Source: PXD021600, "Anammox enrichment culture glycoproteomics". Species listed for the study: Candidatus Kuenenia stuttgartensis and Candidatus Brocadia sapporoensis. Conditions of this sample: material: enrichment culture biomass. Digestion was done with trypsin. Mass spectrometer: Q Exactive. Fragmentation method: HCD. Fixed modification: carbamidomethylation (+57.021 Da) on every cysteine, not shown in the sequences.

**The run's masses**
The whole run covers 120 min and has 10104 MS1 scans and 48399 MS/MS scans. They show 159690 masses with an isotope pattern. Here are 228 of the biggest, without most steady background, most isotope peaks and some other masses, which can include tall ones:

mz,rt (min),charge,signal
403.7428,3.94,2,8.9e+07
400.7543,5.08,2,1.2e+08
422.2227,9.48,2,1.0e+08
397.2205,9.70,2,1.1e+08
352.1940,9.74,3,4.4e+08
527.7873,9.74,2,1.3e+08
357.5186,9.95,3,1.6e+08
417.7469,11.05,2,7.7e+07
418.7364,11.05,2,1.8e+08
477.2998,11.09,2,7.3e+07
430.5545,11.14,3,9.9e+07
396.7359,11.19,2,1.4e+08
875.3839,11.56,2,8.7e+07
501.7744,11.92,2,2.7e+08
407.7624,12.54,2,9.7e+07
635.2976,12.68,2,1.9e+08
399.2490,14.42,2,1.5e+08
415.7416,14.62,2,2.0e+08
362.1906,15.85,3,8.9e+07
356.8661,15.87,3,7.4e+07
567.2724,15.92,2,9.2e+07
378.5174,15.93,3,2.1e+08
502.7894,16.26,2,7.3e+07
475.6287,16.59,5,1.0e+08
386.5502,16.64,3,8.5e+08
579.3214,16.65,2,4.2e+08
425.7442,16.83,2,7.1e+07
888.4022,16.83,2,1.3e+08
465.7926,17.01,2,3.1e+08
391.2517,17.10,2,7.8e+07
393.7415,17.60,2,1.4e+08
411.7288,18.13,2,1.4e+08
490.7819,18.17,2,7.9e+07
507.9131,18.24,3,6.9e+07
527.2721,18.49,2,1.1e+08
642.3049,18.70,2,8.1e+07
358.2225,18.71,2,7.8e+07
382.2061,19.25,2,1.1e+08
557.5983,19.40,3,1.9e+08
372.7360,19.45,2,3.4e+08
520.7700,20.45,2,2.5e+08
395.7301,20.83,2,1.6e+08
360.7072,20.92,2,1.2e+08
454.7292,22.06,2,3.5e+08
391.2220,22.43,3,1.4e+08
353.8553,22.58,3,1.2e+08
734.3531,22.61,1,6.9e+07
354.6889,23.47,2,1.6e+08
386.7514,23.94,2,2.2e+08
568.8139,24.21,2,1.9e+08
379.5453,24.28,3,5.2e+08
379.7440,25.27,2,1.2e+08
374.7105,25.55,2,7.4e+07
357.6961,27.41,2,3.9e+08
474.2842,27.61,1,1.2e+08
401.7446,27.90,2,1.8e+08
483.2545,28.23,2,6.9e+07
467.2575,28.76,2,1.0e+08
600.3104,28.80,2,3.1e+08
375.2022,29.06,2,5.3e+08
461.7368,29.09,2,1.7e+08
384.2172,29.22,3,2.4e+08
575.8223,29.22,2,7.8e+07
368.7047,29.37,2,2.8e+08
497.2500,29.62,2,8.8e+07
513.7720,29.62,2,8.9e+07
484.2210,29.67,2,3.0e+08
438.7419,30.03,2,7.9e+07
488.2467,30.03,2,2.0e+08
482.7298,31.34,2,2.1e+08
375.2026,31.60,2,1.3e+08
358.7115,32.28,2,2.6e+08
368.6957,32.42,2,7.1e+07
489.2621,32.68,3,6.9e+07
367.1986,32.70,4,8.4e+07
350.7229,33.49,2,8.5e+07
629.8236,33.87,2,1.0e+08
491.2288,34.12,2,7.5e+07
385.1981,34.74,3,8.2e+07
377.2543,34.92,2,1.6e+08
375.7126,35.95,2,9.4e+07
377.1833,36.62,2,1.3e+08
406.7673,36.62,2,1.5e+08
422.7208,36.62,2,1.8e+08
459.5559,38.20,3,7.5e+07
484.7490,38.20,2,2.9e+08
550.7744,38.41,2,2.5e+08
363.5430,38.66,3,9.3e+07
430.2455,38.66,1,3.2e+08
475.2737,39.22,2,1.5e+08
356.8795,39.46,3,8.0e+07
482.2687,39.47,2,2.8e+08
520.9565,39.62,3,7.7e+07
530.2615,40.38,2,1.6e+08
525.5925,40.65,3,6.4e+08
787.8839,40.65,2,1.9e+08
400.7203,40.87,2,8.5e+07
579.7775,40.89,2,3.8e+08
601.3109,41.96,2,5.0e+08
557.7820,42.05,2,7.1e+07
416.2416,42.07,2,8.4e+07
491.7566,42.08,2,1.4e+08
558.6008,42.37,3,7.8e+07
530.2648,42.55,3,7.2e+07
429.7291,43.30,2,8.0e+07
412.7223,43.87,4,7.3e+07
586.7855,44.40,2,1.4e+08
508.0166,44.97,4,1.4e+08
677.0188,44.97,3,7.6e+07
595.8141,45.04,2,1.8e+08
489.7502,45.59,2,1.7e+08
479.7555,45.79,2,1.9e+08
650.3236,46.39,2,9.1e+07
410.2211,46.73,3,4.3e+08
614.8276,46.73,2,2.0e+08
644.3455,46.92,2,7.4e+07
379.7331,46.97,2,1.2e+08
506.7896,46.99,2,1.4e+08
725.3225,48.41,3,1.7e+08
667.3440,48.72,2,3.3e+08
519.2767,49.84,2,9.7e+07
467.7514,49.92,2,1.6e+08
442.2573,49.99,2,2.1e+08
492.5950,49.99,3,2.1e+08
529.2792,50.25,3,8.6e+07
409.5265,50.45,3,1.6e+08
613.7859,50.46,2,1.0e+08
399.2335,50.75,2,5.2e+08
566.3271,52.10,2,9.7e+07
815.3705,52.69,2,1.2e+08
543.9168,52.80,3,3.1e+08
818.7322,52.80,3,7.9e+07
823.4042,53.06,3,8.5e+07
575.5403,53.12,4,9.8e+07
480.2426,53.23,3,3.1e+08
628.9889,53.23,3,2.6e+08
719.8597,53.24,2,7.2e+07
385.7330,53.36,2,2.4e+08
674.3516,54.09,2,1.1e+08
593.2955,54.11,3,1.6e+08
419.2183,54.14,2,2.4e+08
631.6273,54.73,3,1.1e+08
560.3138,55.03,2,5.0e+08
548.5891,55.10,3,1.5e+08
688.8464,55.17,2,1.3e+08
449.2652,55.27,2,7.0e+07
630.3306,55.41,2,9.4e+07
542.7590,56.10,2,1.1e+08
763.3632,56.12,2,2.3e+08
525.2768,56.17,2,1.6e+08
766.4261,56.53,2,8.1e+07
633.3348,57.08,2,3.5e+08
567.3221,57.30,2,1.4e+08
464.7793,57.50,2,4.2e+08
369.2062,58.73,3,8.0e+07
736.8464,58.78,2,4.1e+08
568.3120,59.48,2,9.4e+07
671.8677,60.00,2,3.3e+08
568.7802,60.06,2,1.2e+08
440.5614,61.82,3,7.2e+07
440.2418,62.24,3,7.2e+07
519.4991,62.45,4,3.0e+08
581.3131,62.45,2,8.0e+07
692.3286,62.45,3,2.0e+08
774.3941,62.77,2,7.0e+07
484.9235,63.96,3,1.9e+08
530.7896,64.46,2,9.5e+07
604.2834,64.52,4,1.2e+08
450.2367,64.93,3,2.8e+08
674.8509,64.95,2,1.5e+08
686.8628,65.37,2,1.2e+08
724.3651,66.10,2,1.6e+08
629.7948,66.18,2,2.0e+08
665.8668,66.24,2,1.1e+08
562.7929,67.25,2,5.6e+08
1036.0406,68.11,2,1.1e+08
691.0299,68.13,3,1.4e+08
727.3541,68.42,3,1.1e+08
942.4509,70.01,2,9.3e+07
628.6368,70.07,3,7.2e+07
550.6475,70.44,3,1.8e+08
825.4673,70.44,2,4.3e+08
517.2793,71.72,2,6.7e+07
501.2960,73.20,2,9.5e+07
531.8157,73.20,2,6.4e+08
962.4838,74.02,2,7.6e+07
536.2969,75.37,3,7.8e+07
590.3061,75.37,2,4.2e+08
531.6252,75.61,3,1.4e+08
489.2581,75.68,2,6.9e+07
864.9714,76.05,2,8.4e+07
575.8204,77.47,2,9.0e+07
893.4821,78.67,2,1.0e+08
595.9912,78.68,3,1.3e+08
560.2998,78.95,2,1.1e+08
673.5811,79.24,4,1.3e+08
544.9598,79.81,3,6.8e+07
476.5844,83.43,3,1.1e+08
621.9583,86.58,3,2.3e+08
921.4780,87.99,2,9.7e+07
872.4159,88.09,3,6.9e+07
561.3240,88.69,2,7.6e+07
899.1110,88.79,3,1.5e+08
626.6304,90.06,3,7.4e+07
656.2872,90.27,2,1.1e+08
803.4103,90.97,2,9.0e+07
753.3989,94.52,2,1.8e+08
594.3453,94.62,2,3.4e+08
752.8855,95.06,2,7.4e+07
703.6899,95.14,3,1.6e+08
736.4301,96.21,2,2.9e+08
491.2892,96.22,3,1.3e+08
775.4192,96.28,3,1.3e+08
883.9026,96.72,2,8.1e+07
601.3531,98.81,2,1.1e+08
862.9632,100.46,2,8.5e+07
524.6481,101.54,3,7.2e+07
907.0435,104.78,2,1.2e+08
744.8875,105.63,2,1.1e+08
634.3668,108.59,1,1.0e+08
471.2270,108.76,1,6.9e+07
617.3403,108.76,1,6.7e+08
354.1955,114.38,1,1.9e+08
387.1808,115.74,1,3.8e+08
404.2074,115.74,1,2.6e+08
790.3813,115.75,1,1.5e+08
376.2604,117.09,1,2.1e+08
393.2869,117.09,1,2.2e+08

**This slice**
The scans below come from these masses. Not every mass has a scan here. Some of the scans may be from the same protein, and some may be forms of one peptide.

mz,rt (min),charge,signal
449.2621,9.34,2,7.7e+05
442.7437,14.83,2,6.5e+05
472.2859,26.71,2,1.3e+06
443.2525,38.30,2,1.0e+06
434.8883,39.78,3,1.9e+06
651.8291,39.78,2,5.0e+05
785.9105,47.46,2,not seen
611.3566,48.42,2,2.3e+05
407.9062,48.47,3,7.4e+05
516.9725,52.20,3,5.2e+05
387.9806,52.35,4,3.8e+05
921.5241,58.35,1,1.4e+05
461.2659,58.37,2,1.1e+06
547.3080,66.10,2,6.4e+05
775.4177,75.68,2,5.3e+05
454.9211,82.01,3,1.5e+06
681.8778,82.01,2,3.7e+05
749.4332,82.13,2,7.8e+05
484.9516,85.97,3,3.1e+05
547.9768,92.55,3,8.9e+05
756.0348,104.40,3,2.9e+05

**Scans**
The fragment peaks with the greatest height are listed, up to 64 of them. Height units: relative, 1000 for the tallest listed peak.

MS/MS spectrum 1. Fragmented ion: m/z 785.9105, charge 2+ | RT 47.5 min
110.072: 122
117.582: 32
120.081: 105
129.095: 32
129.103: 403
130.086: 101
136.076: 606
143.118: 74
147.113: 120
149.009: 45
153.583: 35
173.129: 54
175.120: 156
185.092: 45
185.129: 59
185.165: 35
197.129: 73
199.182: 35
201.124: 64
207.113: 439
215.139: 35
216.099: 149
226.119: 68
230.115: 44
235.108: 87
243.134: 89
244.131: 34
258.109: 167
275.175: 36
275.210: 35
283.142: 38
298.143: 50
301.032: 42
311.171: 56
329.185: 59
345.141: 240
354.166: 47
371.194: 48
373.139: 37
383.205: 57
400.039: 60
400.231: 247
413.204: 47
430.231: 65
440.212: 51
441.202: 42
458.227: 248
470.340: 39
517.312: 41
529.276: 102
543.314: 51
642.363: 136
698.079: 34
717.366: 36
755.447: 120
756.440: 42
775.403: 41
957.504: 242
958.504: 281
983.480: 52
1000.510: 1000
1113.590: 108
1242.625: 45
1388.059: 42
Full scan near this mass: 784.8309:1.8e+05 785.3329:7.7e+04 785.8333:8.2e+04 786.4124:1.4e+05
Suggested sequence: ISQEIPQEEIQTR
Certainty: 0.99
From: Ribonuclease R (vacB, Q1Q6K5, Kuenenia stuttgartiensis)
Annotated peaks:
173.129: a2
175.120: y1
201.124: b2
311.171: b3-H2O
329.185: b3
345.141: SQE internal
371.194: QEI internal
430.231: a4
440.212: b4-H2O
441.202: b4-NH3
458.227: b4
517.312: y4
775.403: y6
983.480: y8-NH3
1000.510: y8
1113.590: y9
1242.625: y10

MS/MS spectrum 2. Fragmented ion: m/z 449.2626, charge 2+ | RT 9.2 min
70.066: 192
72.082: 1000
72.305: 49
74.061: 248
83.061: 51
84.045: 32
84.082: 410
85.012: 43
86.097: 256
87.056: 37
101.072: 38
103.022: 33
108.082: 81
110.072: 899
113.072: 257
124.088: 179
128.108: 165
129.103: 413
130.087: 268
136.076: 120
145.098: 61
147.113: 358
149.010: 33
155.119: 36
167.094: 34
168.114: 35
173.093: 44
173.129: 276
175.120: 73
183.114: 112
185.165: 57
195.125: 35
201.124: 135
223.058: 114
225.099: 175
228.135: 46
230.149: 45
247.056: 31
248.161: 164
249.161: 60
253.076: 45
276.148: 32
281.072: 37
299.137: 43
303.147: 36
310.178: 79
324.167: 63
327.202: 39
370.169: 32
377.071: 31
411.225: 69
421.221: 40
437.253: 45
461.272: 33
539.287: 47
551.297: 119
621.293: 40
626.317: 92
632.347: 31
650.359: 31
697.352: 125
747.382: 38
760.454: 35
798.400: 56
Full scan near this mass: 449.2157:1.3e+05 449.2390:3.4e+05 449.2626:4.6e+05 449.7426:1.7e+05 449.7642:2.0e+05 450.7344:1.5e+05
Suggested sequence: HSVINVTK
Certainty: 0.99
From: Ribonuclease R (vacB, Q1Q6K5, Kuenenia stuttgartiensis)
Annotated peaks:
72.082: imm(V)
74.061: imm(T)
84.082: imm(K-NH3)
86.097: imm(L/I)
87.056: imm(N)
110.072: imm(H)
129.103: y1-H2O
130.087: y1-NH3
147.113: y1
173.129: VT-CO internal
183.114: VT-H2O internal
201.124: VT internal
225.099: b2
228.135: IN internal
230.149: y2-H2O
248.161: y2
276.148: b5++
324.167: b3
327.202: VIN internal
437.253: b4
461.272: y4
551.297: b5
632.347: b6-H2O
650.359: b6
760.454: y7

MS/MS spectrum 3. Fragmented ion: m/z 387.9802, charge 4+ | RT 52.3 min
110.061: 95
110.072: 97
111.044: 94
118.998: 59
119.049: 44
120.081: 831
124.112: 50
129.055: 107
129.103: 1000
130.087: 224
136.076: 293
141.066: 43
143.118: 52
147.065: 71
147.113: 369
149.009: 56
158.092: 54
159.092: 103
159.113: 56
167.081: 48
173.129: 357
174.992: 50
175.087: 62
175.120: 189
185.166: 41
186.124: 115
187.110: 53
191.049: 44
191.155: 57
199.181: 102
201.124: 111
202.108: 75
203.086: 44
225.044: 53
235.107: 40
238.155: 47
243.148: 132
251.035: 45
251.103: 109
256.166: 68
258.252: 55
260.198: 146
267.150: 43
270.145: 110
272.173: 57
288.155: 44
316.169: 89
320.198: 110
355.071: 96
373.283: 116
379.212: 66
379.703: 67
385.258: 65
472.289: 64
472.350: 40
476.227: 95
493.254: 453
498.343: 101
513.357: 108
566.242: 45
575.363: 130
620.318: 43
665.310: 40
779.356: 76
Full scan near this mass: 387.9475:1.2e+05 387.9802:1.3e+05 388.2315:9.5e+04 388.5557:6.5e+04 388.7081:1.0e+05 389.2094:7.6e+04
Suggested sequence: GKPEAHMVNLVLLK
Certainty: 0.90
From: Ribonuclease R (vacB, Q1Q6K5, Kuenenia stuttgartiensis)
Annotated peaks:
110.072: imm(H)
129.103: y1-H2O
130.087: y1-NH3
147.113: y1
186.124: b2
260.198: y2
373.283: y3
472.350: y4
620.318: b6

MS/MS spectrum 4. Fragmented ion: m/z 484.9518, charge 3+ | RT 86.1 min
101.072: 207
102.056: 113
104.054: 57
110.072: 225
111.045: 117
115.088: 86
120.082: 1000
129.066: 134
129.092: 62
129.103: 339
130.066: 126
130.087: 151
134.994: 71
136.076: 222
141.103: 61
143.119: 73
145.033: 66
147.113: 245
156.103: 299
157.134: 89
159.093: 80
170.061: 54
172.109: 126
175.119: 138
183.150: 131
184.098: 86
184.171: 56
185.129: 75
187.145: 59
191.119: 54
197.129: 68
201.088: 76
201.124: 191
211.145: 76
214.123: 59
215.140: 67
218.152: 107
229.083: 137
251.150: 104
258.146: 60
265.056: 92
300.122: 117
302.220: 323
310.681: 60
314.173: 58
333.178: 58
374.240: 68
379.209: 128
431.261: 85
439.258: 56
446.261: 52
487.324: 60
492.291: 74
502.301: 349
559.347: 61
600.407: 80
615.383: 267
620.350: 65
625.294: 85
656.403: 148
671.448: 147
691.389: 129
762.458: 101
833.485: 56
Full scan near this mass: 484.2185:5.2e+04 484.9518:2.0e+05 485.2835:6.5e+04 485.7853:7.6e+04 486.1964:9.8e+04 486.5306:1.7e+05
Suggested sequence: IHQLQAFLAE(me)IR
Certainty: 0.70
Alternative assignments: IHQLQAFLAEIR(me), 0.15
Same sequence; the site is what is uncertain.
From: Ribonuclease R (vacB, Q1Q6K5, Kuenenia stuttgartiensis)
Annotated peaks (top candidate):
101.072: imm(Q)
110.072: imm(H)
120.082: imm(F)
175.119: y1
251.150: b2
310.681: b5++
379.209: b3
431.261: y3
492.291: b4
502.301: y4
615.383: y5
620.350: b5
691.389: b6
762.458: y6
833.485: y7

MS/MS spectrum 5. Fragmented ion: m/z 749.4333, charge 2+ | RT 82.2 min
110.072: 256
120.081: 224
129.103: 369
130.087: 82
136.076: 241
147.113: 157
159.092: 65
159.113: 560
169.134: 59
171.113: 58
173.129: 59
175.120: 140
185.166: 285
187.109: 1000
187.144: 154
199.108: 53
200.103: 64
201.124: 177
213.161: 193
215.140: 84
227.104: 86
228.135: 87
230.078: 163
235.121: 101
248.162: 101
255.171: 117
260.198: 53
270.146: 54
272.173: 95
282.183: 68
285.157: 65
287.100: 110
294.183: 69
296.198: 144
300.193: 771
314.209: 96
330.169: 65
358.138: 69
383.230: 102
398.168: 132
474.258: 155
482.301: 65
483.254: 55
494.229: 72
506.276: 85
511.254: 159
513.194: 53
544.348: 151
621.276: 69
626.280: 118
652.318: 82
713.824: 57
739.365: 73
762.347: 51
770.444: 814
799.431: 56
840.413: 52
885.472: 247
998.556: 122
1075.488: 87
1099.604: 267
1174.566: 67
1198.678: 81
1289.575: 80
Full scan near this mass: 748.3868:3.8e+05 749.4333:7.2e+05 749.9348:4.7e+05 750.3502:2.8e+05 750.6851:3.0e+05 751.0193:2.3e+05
Suggested sequence: SVLVTIDPEGNILK
Certainty: 0.99
From: Ribonuclease R (vacB, Q1Q6K5, Kuenenia stuttgartiensis)
Annotated peaks:
129.103: y1-H2O
130.087: y1-NH3
147.113: y1
159.113: a2
173.129: VT-CO internal
185.166: VL-CO internal
187.109: b2
187.144: TI-CO internal
199.108: PE-CO internal
201.124: VT internal
213.161: VL internal
215.140: TI internal
227.104: PE internal
228.135: NI internal
260.198: y2
282.183: b3-H2O
285.157: GNI internal
296.198: LVT-H2O internal
300.193: b3
314.209: LVT internal
330.169: TID internal
398.168: PEGN internal
482.301: b5-H2O
511.254: PEGNI internal
544.348: y5
770.444: y7
885.472: y8
998.556: y9
1099.604: y10
1198.678: y11
Likely also present: NDGAVAPTPHDVGSYFDFSPR, 3+, precursor 750.35. Ions: y1 175.120, b2 230.078, y2 272.173, b3 287.100, b4 358.138, y4 506.276, b11 1075.488, y10 1174.566

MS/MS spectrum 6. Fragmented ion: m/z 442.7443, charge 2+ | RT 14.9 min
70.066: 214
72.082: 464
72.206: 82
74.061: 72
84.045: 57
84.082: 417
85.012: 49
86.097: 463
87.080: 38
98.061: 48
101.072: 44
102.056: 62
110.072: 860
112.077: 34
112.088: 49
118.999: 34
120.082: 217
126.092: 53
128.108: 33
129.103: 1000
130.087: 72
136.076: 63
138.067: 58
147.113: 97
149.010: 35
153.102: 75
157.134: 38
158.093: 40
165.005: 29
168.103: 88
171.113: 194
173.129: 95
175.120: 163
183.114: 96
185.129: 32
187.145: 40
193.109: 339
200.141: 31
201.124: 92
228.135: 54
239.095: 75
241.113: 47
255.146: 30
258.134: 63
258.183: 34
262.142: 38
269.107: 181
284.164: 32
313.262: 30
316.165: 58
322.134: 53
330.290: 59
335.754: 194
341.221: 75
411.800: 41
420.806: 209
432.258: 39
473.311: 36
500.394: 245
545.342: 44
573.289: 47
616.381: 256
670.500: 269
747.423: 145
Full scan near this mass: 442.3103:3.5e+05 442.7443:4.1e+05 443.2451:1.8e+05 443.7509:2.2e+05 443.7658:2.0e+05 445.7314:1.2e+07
Suggested sequence: HMALVGTR
Certainty: 0.99
From: Ribonuclease R (vacB, Q1Q6K5, Kuenenia stuttgartiensis)
Annotated peaks:
72.082: imm(V)
74.061: imm(T)
86.097: imm(L/I)
110.072: imm(H)
112.088: imm(R-NH3)
158.093: y1-NH3
175.120: y1
241.113: a2
269.107: b2
316.165: y3-NH3
322.134: b3-H2O
341.221: ALVG internal
432.258: y4
545.342: y5
616.381: y6
747.423: y7

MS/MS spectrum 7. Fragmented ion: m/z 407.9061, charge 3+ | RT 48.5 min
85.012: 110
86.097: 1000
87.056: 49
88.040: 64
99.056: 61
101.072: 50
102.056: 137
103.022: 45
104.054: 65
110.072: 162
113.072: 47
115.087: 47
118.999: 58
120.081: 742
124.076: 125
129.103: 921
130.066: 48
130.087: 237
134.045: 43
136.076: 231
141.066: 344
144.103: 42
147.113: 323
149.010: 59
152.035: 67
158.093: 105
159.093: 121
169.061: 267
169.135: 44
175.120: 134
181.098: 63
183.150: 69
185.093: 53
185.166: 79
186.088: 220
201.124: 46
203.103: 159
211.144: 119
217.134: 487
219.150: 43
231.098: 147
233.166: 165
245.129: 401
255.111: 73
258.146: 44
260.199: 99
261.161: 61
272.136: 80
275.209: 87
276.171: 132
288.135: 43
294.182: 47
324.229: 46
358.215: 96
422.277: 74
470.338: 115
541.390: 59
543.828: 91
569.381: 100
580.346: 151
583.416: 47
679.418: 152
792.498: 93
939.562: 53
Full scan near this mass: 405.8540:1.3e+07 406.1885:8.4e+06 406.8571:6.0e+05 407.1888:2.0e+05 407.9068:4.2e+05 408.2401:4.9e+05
Suggested sequence: ANPFIVGTFKK
Certainty: 0.99
From: Ribonuclease R (vacB, Q1Q6K5, Kuenenia stuttgartiensis)
Annotated peaks:
86.097: imm(L/I)
87.056: imm(N)
120.081: imm(F)
129.103: y1-H2O
130.087: y1-NH3
147.113: y1
158.093: a2
169.061: b2-NH3
186.088: b2
258.146: VGT internal
275.209: y2
358.215: PFI internal
422.277: y3
580.346: y5
679.418: y6
792.498: y7
939.562: y8

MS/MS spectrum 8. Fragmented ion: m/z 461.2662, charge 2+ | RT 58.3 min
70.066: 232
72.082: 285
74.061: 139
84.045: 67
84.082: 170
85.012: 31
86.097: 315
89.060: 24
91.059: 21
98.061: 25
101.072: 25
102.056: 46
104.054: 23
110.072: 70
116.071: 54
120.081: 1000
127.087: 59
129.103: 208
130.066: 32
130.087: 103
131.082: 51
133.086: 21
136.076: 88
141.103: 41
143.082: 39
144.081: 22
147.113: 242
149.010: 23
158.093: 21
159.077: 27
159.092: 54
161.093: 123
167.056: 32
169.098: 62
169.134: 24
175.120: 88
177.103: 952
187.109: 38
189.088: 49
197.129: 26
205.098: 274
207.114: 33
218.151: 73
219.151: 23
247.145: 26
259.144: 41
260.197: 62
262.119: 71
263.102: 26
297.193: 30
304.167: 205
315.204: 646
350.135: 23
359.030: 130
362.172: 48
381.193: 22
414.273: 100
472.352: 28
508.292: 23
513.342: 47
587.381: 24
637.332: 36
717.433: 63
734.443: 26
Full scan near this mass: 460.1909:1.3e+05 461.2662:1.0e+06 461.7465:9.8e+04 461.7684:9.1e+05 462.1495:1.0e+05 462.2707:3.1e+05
Suggested sequence: GFGFVVPAK
Certainty: 0.99
From: Ribonuclease R (vacB, Q1Q6K5, Kuenenia stuttgartiensis)
Annotated peaks:
70.066: imm(P)
72.082: imm(V)
84.082: imm(K-NH3)
120.081: imm(F)
129.103: y1-H2O
130.087: y1-NH3
141.103: PA-CO internal
147.113: y1
169.098: PA internal
169.134: VP-CO internal
177.103: a2
197.129: VP internal
205.098: b2
218.151: y2
219.151: FV-CO internal
247.145: FV internal
262.119: b3
297.193: y3-H2O
304.167: GFV internal
315.204: y3
414.273: y4
513.342: y5
717.433: y7

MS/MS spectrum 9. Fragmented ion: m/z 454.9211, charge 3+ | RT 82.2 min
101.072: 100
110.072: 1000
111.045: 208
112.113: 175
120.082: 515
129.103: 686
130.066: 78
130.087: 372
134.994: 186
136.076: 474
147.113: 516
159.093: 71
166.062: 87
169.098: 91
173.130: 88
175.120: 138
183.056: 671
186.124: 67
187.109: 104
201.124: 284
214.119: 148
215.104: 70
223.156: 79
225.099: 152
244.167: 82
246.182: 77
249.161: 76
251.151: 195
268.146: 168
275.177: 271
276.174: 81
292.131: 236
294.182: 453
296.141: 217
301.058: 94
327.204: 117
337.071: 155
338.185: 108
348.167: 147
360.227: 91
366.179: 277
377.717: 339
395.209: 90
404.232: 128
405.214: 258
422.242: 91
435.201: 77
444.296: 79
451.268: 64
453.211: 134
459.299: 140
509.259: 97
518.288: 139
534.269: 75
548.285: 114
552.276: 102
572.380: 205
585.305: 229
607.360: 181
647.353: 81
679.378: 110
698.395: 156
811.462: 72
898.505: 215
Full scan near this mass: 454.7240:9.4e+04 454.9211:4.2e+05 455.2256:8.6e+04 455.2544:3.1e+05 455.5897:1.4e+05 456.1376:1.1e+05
Suggested sequence: VDLHSIIYQFK
Certainty: 0.99
From: Ribonuclease R (vacB, Q1Q6K5, Kuenenia stuttgartiensis)
Annotated peaks:
101.072: imm(Q)
110.072: imm(H)
120.082: imm(F)
129.103: y1-H2O
130.087: y1-NH3
136.076: imm(Y)
147.113: y1
187.109: a2
215.104: b2
276.174: y2-H2O
294.182: y2
338.185: LHS internal
366.179: DLH internal
404.232: y3-H2O
405.214: y3-NH3
422.242: y3
451.268: LHSI internal
453.211: DLHS internal
518.288: y8++
534.269: b5-H2O
552.276: b5
585.305: y4
647.353: b6-H2O
698.395: y5
898.505: y7

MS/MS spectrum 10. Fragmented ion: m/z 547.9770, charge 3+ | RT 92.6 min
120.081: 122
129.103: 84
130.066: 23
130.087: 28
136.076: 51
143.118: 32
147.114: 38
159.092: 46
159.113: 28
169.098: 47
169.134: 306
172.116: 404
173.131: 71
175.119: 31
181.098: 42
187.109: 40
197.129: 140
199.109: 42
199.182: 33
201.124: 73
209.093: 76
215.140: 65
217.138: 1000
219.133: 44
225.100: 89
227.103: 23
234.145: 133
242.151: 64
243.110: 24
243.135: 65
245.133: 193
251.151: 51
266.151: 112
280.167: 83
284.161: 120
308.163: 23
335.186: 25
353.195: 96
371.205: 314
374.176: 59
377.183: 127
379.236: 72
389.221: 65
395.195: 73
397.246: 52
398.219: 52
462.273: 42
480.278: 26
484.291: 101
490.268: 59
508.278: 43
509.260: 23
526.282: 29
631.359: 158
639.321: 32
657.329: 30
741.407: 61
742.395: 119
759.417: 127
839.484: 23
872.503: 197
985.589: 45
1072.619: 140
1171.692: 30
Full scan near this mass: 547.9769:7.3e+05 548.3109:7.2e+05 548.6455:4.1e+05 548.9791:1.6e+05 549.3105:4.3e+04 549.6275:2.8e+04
Suggested sequence: MIEPVSIIQFIHSK
Certainty: 0.99
From: Ribonuclease R (vacB, Q1Q6K5, Kuenenia stuttgartiensis)
Annotated peaks:
120.081: imm(F)
129.103: y1-H2O
130.087: y1-NH3
147.114: y1
159.113: VS-CO internal
169.098: VS-H2O internal
169.134: PV-CO internal
173.131: SI-CO internal
187.109: VS internal
197.129: PV internal
199.109: EP-CO internal
201.124: SI internal
209.093: EP-H2O internal
215.140: IE-CO internal
217.138: a2
225.100: HS internal
227.103: EP internal
234.145: y2
242.151: IQ internal
243.135: IE internal
245.133: b2
251.151: IH internal
266.151: PVS-H2O internal
284.161: PVS internal
353.195: y3-H2O
371.205: y3
374.176: b3
389.221: IQF internal
397.246: PVSI internal
398.219: FIH internal
484.291: y4
526.282: QFIH internal
631.359: y5
639.321: b6-H2O
657.329: b6
741.407: y6-H2O
742.395: y6-NH3
759.417: y6
872.503: y7
985.589: y8
1072.619: y9
1171.692: y10

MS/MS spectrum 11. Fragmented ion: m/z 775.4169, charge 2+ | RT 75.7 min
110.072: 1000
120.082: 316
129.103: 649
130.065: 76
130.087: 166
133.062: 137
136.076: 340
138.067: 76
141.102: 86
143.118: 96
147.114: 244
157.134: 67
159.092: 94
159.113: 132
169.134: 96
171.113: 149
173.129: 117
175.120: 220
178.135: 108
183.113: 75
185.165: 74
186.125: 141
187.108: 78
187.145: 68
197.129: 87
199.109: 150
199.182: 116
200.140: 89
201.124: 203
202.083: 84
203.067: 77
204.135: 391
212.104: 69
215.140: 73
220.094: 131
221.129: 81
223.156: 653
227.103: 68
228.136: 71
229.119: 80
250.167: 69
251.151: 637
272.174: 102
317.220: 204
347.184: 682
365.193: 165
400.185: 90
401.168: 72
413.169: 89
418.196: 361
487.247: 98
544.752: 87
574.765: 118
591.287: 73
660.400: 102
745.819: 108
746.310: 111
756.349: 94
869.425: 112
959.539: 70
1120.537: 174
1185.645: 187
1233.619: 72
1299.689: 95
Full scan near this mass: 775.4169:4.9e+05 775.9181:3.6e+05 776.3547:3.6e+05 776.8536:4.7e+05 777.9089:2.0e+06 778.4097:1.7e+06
Suggested sequence: HLNPEGEITEILGK
Certainty: 0.99
From: Ribonuclease R (vacB, Q1Q6K5, Kuenenia stuttgartiensis)
Annotated peaks:
110.072: imm(H)
129.103: y1-H2O
130.087: y1-NH3
143.118: LG-CO internal
147.114: y1
171.113: LG internal
186.125: y2-H2O
187.108: y2-NH3
187.145: IT-CO internal
197.129: IT-H2O internal
199.109: PE-CO internal
200.140: LN-CO internal
204.135: y2
212.104: NP internal
215.140: IT internal
223.156: a2
227.103: PE internal
228.136: LN internal
251.151: b2
317.220: y3
347.184: b3-H2O
365.193: b3
413.169: PEGE internal
487.247: b9-H2O++
591.287: b5
660.400: y6
959.539: y9
1120.537: b10
1185.645: y11
1233.619: b11
1299.689: y12

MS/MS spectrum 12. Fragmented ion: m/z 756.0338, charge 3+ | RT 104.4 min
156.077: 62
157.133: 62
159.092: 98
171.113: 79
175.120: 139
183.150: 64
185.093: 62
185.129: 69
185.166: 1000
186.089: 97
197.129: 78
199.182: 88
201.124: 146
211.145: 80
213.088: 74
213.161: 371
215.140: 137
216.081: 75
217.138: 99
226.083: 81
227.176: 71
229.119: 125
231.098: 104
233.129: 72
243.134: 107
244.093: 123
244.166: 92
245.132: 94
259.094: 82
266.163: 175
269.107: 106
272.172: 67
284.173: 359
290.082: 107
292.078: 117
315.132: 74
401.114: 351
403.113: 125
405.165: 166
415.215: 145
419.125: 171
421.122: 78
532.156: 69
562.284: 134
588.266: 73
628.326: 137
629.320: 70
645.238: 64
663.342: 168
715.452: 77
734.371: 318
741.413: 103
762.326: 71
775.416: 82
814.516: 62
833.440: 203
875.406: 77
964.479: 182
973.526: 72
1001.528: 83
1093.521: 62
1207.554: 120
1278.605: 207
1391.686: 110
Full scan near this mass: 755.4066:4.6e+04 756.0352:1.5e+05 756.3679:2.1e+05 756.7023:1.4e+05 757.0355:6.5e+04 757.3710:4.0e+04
Suggested sequence: LVEECMLLANEMVATFMHK
Certainty: 0.99
From: Ribonuclease R (vacB, Q1Q6K5, Kuenenia stuttgartiensis)
Annotated peaks:
185.166: a2
213.161: b2
266.163: y2-H2O
284.173: y2
315.132: ANE internal
401.114: EEC-H2O internal
403.113: ECM-H2O internal
405.165: CML internal
415.215: y3
419.125: EEC internal
421.122: ECM internal
562.284: y4
734.371: y6
762.326: b6
833.440: y7
875.406: b7
964.479: y8
1093.521: y9
1278.605: y11
1391.686: y12

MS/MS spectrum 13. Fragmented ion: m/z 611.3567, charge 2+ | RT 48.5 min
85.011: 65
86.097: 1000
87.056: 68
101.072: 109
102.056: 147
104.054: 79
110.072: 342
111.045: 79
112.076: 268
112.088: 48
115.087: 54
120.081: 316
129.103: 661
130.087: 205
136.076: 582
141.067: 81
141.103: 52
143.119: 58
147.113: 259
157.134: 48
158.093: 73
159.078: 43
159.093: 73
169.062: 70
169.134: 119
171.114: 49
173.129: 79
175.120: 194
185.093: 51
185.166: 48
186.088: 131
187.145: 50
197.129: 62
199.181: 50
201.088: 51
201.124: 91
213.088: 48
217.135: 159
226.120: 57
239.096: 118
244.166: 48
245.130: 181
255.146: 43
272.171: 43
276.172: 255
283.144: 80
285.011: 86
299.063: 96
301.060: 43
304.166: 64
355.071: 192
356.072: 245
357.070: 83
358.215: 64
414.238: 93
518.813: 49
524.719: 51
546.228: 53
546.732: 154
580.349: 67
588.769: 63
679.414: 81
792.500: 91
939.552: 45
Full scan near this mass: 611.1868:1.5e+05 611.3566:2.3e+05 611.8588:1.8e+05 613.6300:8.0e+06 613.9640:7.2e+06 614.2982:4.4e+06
The same neutral mass as scan 7, at another charge and at about the same time. Shared peaks include scan 7's b2, y1, y5, y6 and y7.
Suggested sequence: ANPFIVGTFKK
Certainty: 0.99
From: Ribonuclease R (vacB, Q1Q6K5, Kuenenia stuttgartiensis)
Annotated peaks:
86.097: imm(L/I)
87.056: imm(N)
120.081: imm(F)
129.103: y1-H2O
130.087: y1-NH3
147.113: y1
158.093: a2
169.062: b2-NH3
186.088: b2
255.146: a3
283.144: b3
358.215: PFI internal
518.813: y9++
580.349: y5
679.414: y6
792.500: y7

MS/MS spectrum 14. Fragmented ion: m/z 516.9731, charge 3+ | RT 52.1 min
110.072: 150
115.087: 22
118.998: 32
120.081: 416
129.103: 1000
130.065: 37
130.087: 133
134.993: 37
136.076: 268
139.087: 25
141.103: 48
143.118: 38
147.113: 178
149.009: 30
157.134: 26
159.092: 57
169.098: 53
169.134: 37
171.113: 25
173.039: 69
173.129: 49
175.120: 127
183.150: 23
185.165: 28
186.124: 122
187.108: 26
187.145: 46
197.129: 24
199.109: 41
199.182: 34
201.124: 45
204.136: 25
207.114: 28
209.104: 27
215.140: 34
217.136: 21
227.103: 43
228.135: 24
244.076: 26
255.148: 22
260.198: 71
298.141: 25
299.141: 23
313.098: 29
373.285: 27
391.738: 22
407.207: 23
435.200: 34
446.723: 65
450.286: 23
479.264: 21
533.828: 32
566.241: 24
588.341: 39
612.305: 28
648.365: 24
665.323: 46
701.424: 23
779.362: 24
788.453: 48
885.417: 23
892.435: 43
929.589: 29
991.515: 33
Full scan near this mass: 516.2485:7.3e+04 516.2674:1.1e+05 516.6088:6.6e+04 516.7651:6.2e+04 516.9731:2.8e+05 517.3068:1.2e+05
Same neutral mass as scan 3, in a different charge state and at about the same time. Shared peaks include that scan's b2, y1, y2 and y3.
Suggested sequence: GKPEAHMVNLVLLK
Certainty: 0.90
From: Ribonuclease R (vacB, Q1Q6K5, Kuenenia stuttgartiensis)
Annotated peaks:
110.072: imm(H)
129.103: y1-H2O
130.087: y1-NH3
147.113: y1
169.098: b2-NH3
186.124: b2
187.145: y3++
260.198: y2
373.285: y3
533.828: y9++
929.589: y8

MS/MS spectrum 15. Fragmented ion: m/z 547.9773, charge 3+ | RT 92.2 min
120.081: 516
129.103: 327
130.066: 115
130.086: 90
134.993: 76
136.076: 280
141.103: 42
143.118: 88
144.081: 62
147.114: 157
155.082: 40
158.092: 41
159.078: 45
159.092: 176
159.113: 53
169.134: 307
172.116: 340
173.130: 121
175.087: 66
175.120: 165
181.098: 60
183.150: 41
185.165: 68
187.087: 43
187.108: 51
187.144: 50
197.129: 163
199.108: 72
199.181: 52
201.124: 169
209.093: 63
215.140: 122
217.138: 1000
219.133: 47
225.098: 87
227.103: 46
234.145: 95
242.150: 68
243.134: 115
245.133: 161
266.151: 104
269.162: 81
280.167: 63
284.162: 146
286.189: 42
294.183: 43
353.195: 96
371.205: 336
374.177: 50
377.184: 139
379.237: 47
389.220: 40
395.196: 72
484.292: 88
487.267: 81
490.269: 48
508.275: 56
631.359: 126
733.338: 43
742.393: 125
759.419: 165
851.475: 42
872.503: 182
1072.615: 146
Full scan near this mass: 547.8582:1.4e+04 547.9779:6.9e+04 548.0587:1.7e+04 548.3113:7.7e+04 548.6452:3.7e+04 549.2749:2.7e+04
Same precursor as scan 10 and at about the same time. Shared peaks include that scan's y1, y2, y3, y4, y5, y6, y7 and y9.
Suggested sequence: MIEPVSIIQFIHSK
Certainty: 0.99
From: Ribonuclease R (vacB, Q1Q6K5, Kuenenia stuttgartiensis)
Annotated peaks:
120.081: imm(F)
129.103: y1-H2O
130.086: y1-NH3
147.114: y1
159.113: VS-CO internal
169.134: PV-CO internal
173.130: SI-CO internal
187.108: VS internal
197.129: PV internal
199.108: EP-CO internal
201.124: SI internal
209.093: EP-H2O internal
215.140: IE-CO internal
217.138: a2
225.098: HS internal
227.103: EP internal
234.145: y2
242.150: IQ internal
243.134: IE internal
245.133: b2
266.151: PVS-H2O internal
284.162: PVS internal
353.195: y3-H2O
371.205: y3
374.177: b3
389.220: IQF internal
484.292: y4
631.359: y5
742.393: y6-NH3
759.419: y6
872.503: y7
1072.615: y9

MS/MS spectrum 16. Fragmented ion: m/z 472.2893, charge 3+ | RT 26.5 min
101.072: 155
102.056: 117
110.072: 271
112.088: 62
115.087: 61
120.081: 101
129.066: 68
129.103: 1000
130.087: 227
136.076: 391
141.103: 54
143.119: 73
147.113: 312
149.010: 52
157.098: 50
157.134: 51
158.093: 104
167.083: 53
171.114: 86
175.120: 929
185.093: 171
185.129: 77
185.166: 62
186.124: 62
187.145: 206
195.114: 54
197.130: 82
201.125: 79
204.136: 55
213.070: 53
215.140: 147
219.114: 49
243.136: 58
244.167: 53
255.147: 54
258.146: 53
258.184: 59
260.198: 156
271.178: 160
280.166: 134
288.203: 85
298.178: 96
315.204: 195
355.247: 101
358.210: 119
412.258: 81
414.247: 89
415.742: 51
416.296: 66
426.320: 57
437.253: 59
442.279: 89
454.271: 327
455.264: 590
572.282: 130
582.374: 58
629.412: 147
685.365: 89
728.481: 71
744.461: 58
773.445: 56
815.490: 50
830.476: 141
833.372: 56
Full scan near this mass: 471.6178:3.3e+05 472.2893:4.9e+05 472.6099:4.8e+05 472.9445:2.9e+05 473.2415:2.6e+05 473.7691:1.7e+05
Suggested sequence: KGGGSGQIVNVLKR at M+2
Certainty: 0.99
From: Ribonuclease R (vacB, Q1Q6K5, Kuenenia stuttgartiensis)
Annotated peaks:
101.072: imm(Q)
112.088: imm(R-NH3)
158.093: y1-NH3
175.120: y1
186.124: b2
258.184: y4++
416.296: y3
455.264: QIVN internal
572.282: b7
629.412: y5
685.365: b8
728.481: y6

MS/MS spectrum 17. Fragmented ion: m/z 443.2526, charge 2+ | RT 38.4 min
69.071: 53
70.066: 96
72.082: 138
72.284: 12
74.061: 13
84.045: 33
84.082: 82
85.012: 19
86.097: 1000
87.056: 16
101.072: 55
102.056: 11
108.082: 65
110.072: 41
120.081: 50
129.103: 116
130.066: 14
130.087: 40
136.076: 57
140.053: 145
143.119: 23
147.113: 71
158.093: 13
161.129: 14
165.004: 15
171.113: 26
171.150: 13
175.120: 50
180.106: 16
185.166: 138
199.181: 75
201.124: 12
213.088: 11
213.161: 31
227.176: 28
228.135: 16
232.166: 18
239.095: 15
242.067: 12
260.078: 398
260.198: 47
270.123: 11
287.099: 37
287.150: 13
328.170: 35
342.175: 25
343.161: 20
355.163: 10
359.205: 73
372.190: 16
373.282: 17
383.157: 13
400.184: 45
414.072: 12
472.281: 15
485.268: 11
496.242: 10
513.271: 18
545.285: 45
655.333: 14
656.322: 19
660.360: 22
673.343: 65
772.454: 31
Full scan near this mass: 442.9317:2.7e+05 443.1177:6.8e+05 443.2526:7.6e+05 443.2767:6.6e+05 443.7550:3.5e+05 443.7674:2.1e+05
Suggested sequence: IVQWPSR
Certainty: 0.95
From: Ribonuclease R (vacB, Q1Q6K5, Kuenenia stuttgartiensis)
Annotated peaks:
70.066: imm(P)
72.082: imm(V)
84.045: imm(Q-NH3)
86.097: imm(L/I)
101.072: imm(Q)
158.093: y1-NH3
175.120: y1
185.166: a2
213.161: b2
228.135: VQ internal
328.170: y5-H2O++
342.175: y3-NH3
359.205: y3
545.285: y4
655.333: y5-H2O
656.322: y5-NH3
673.343: y5
Likely also present: IGNDIIIK, 2+, precursor 443.28. Ions: y1 147.113, b2 171.113, y2 260.198, y3 373.282, b4 400.184, b5 513.271, y7 772.454

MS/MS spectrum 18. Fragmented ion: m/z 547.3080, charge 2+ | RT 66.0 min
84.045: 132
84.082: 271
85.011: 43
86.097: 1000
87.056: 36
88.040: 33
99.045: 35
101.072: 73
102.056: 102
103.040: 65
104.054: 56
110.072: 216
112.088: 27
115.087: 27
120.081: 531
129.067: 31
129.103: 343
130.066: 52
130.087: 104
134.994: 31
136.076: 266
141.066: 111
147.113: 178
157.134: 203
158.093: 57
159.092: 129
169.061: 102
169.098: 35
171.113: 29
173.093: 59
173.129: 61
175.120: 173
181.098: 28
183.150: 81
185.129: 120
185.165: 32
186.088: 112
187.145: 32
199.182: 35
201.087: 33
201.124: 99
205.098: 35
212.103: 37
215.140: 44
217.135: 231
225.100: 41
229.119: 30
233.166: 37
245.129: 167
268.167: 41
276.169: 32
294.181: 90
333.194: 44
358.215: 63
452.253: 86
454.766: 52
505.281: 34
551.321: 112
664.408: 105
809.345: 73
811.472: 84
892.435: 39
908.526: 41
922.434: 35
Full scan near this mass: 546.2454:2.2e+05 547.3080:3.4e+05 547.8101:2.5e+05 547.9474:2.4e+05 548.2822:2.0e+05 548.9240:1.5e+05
Relative to scan 7, this peptide measures about 128.10 Da lighter. The peaks in common include scan 7's b2 and y1. Shifted by that mass: scan 7's y3 to 294.181 (y2 here), y5 to 452.253 (y4 here), y6 to 551.321 (y5 here), y7 to 664.408 (y6 here), y8 to 811.472 (y7 here).
Suggested sequence: ANPFIVGTFK
Certainty: 0.99
From: Ribonuclease R (vacB, Q1Q6K5, Kuenenia stuttgartiensis)
Annotated peaks:
84.082: imm(K-NH3)
86.097: imm(L/I)
87.056: imm(N)
120.081: imm(F)
129.103: y1-H2O
130.087: y1-NH3
147.113: y1
158.093: a2
169.061: b2-NH3
186.088: b2
294.181: y2
358.215: PFI internal
452.253: y4
454.766: y8++
551.321: y5
664.408: y6
811.472: y7
908.526: y8

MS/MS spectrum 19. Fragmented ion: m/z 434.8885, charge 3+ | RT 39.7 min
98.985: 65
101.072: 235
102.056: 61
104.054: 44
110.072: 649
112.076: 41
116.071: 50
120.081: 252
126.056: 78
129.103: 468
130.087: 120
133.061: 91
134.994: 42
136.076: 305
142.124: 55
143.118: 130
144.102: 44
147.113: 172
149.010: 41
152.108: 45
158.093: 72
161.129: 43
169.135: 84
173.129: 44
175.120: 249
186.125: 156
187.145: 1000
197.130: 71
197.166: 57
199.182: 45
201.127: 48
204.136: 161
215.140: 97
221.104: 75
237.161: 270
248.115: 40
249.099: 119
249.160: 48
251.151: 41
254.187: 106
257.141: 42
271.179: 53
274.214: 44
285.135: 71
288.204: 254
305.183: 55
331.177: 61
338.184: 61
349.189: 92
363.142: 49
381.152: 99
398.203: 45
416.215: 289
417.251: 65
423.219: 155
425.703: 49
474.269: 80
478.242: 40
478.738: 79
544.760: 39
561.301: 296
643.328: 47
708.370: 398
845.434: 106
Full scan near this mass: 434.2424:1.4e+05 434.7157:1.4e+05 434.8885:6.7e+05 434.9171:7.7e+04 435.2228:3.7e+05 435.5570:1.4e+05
Suggested sequence: TLDQHFSGELR
Certainty: 0.99
From: Ribonuclease R (vacB, Q1Q6K5, Kuenenia stuttgartiensis)
Annotated peaks:
101.072: imm(Q)
102.056: imm(E)
110.072: imm(H)
120.081: imm(F)
158.093: y1-NH3
175.120: y1
187.145: a2
197.130: b2-H2O
215.140: b2
257.141: HF-CO internal
271.179: y2-NH3
285.135: HF internal
288.204: y2
381.152: DQH internal
417.251: y3
423.219: y7++
474.269: y4
478.242: y8-H2O++
478.738: y8-NH3++
544.760: y9++
561.301: y5
708.370: y6
845.434: y7

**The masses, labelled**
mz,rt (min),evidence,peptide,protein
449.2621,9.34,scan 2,HSVINVTK,vacB
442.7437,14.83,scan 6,HMALVGTR,vacB
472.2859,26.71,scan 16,KGGGSGQIVNVLKR at M+2,vacB
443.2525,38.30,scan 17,IVQWPSR,vacB
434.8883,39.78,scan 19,TLDQHFSGELR,vacB
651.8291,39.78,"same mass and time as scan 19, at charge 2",TLDQHFSGELR,vacB
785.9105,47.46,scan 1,ISQEIPQEEIQTR,vacB
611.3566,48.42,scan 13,ANPFIVGTFKK,vacB
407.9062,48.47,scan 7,ANPFIVGTFKK,vacB
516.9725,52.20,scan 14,GKPEAHMVNLVLLK,vacB
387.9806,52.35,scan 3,GKPEAHMVNLVLLK,vacB
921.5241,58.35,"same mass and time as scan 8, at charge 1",GFGFVVPAK,vacB
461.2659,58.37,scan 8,GFGFVVPAK,vacB
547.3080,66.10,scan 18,ANPFIVGTFK,vacB
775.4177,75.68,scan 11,HLNPEGEITEILGK,vacB
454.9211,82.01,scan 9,VDLHSIIYQFK,vacB
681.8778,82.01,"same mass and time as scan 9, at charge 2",VDLHSIIYQFK,vacB
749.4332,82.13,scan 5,SVLVTIDPEGNILK,vacB
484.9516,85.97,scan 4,IHQLQAFLAE(me)IR (site uncertain),vacB
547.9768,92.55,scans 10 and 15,MIEPVSIIQFIHSK,vacB
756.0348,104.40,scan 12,LVEECMLLANEMVATFMHK,vacB

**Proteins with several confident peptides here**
- Scans 1, 2, 3, 4, 5, 6, 7, 8, 9, 10, 11, 12, 13, 14, 15, 16, 17, 18 and 19: 16 peptides of Ribonuclease R (vacB, Q1Q6K5, Kuenenia stuttgartiensis). These scans cover residues 1-14, 78-86, 126-150, 188-208, 214-224, 240-252, 346-359, 364-371, 449-467, 505-530, 570-580 and 671-678 of its 730 residues.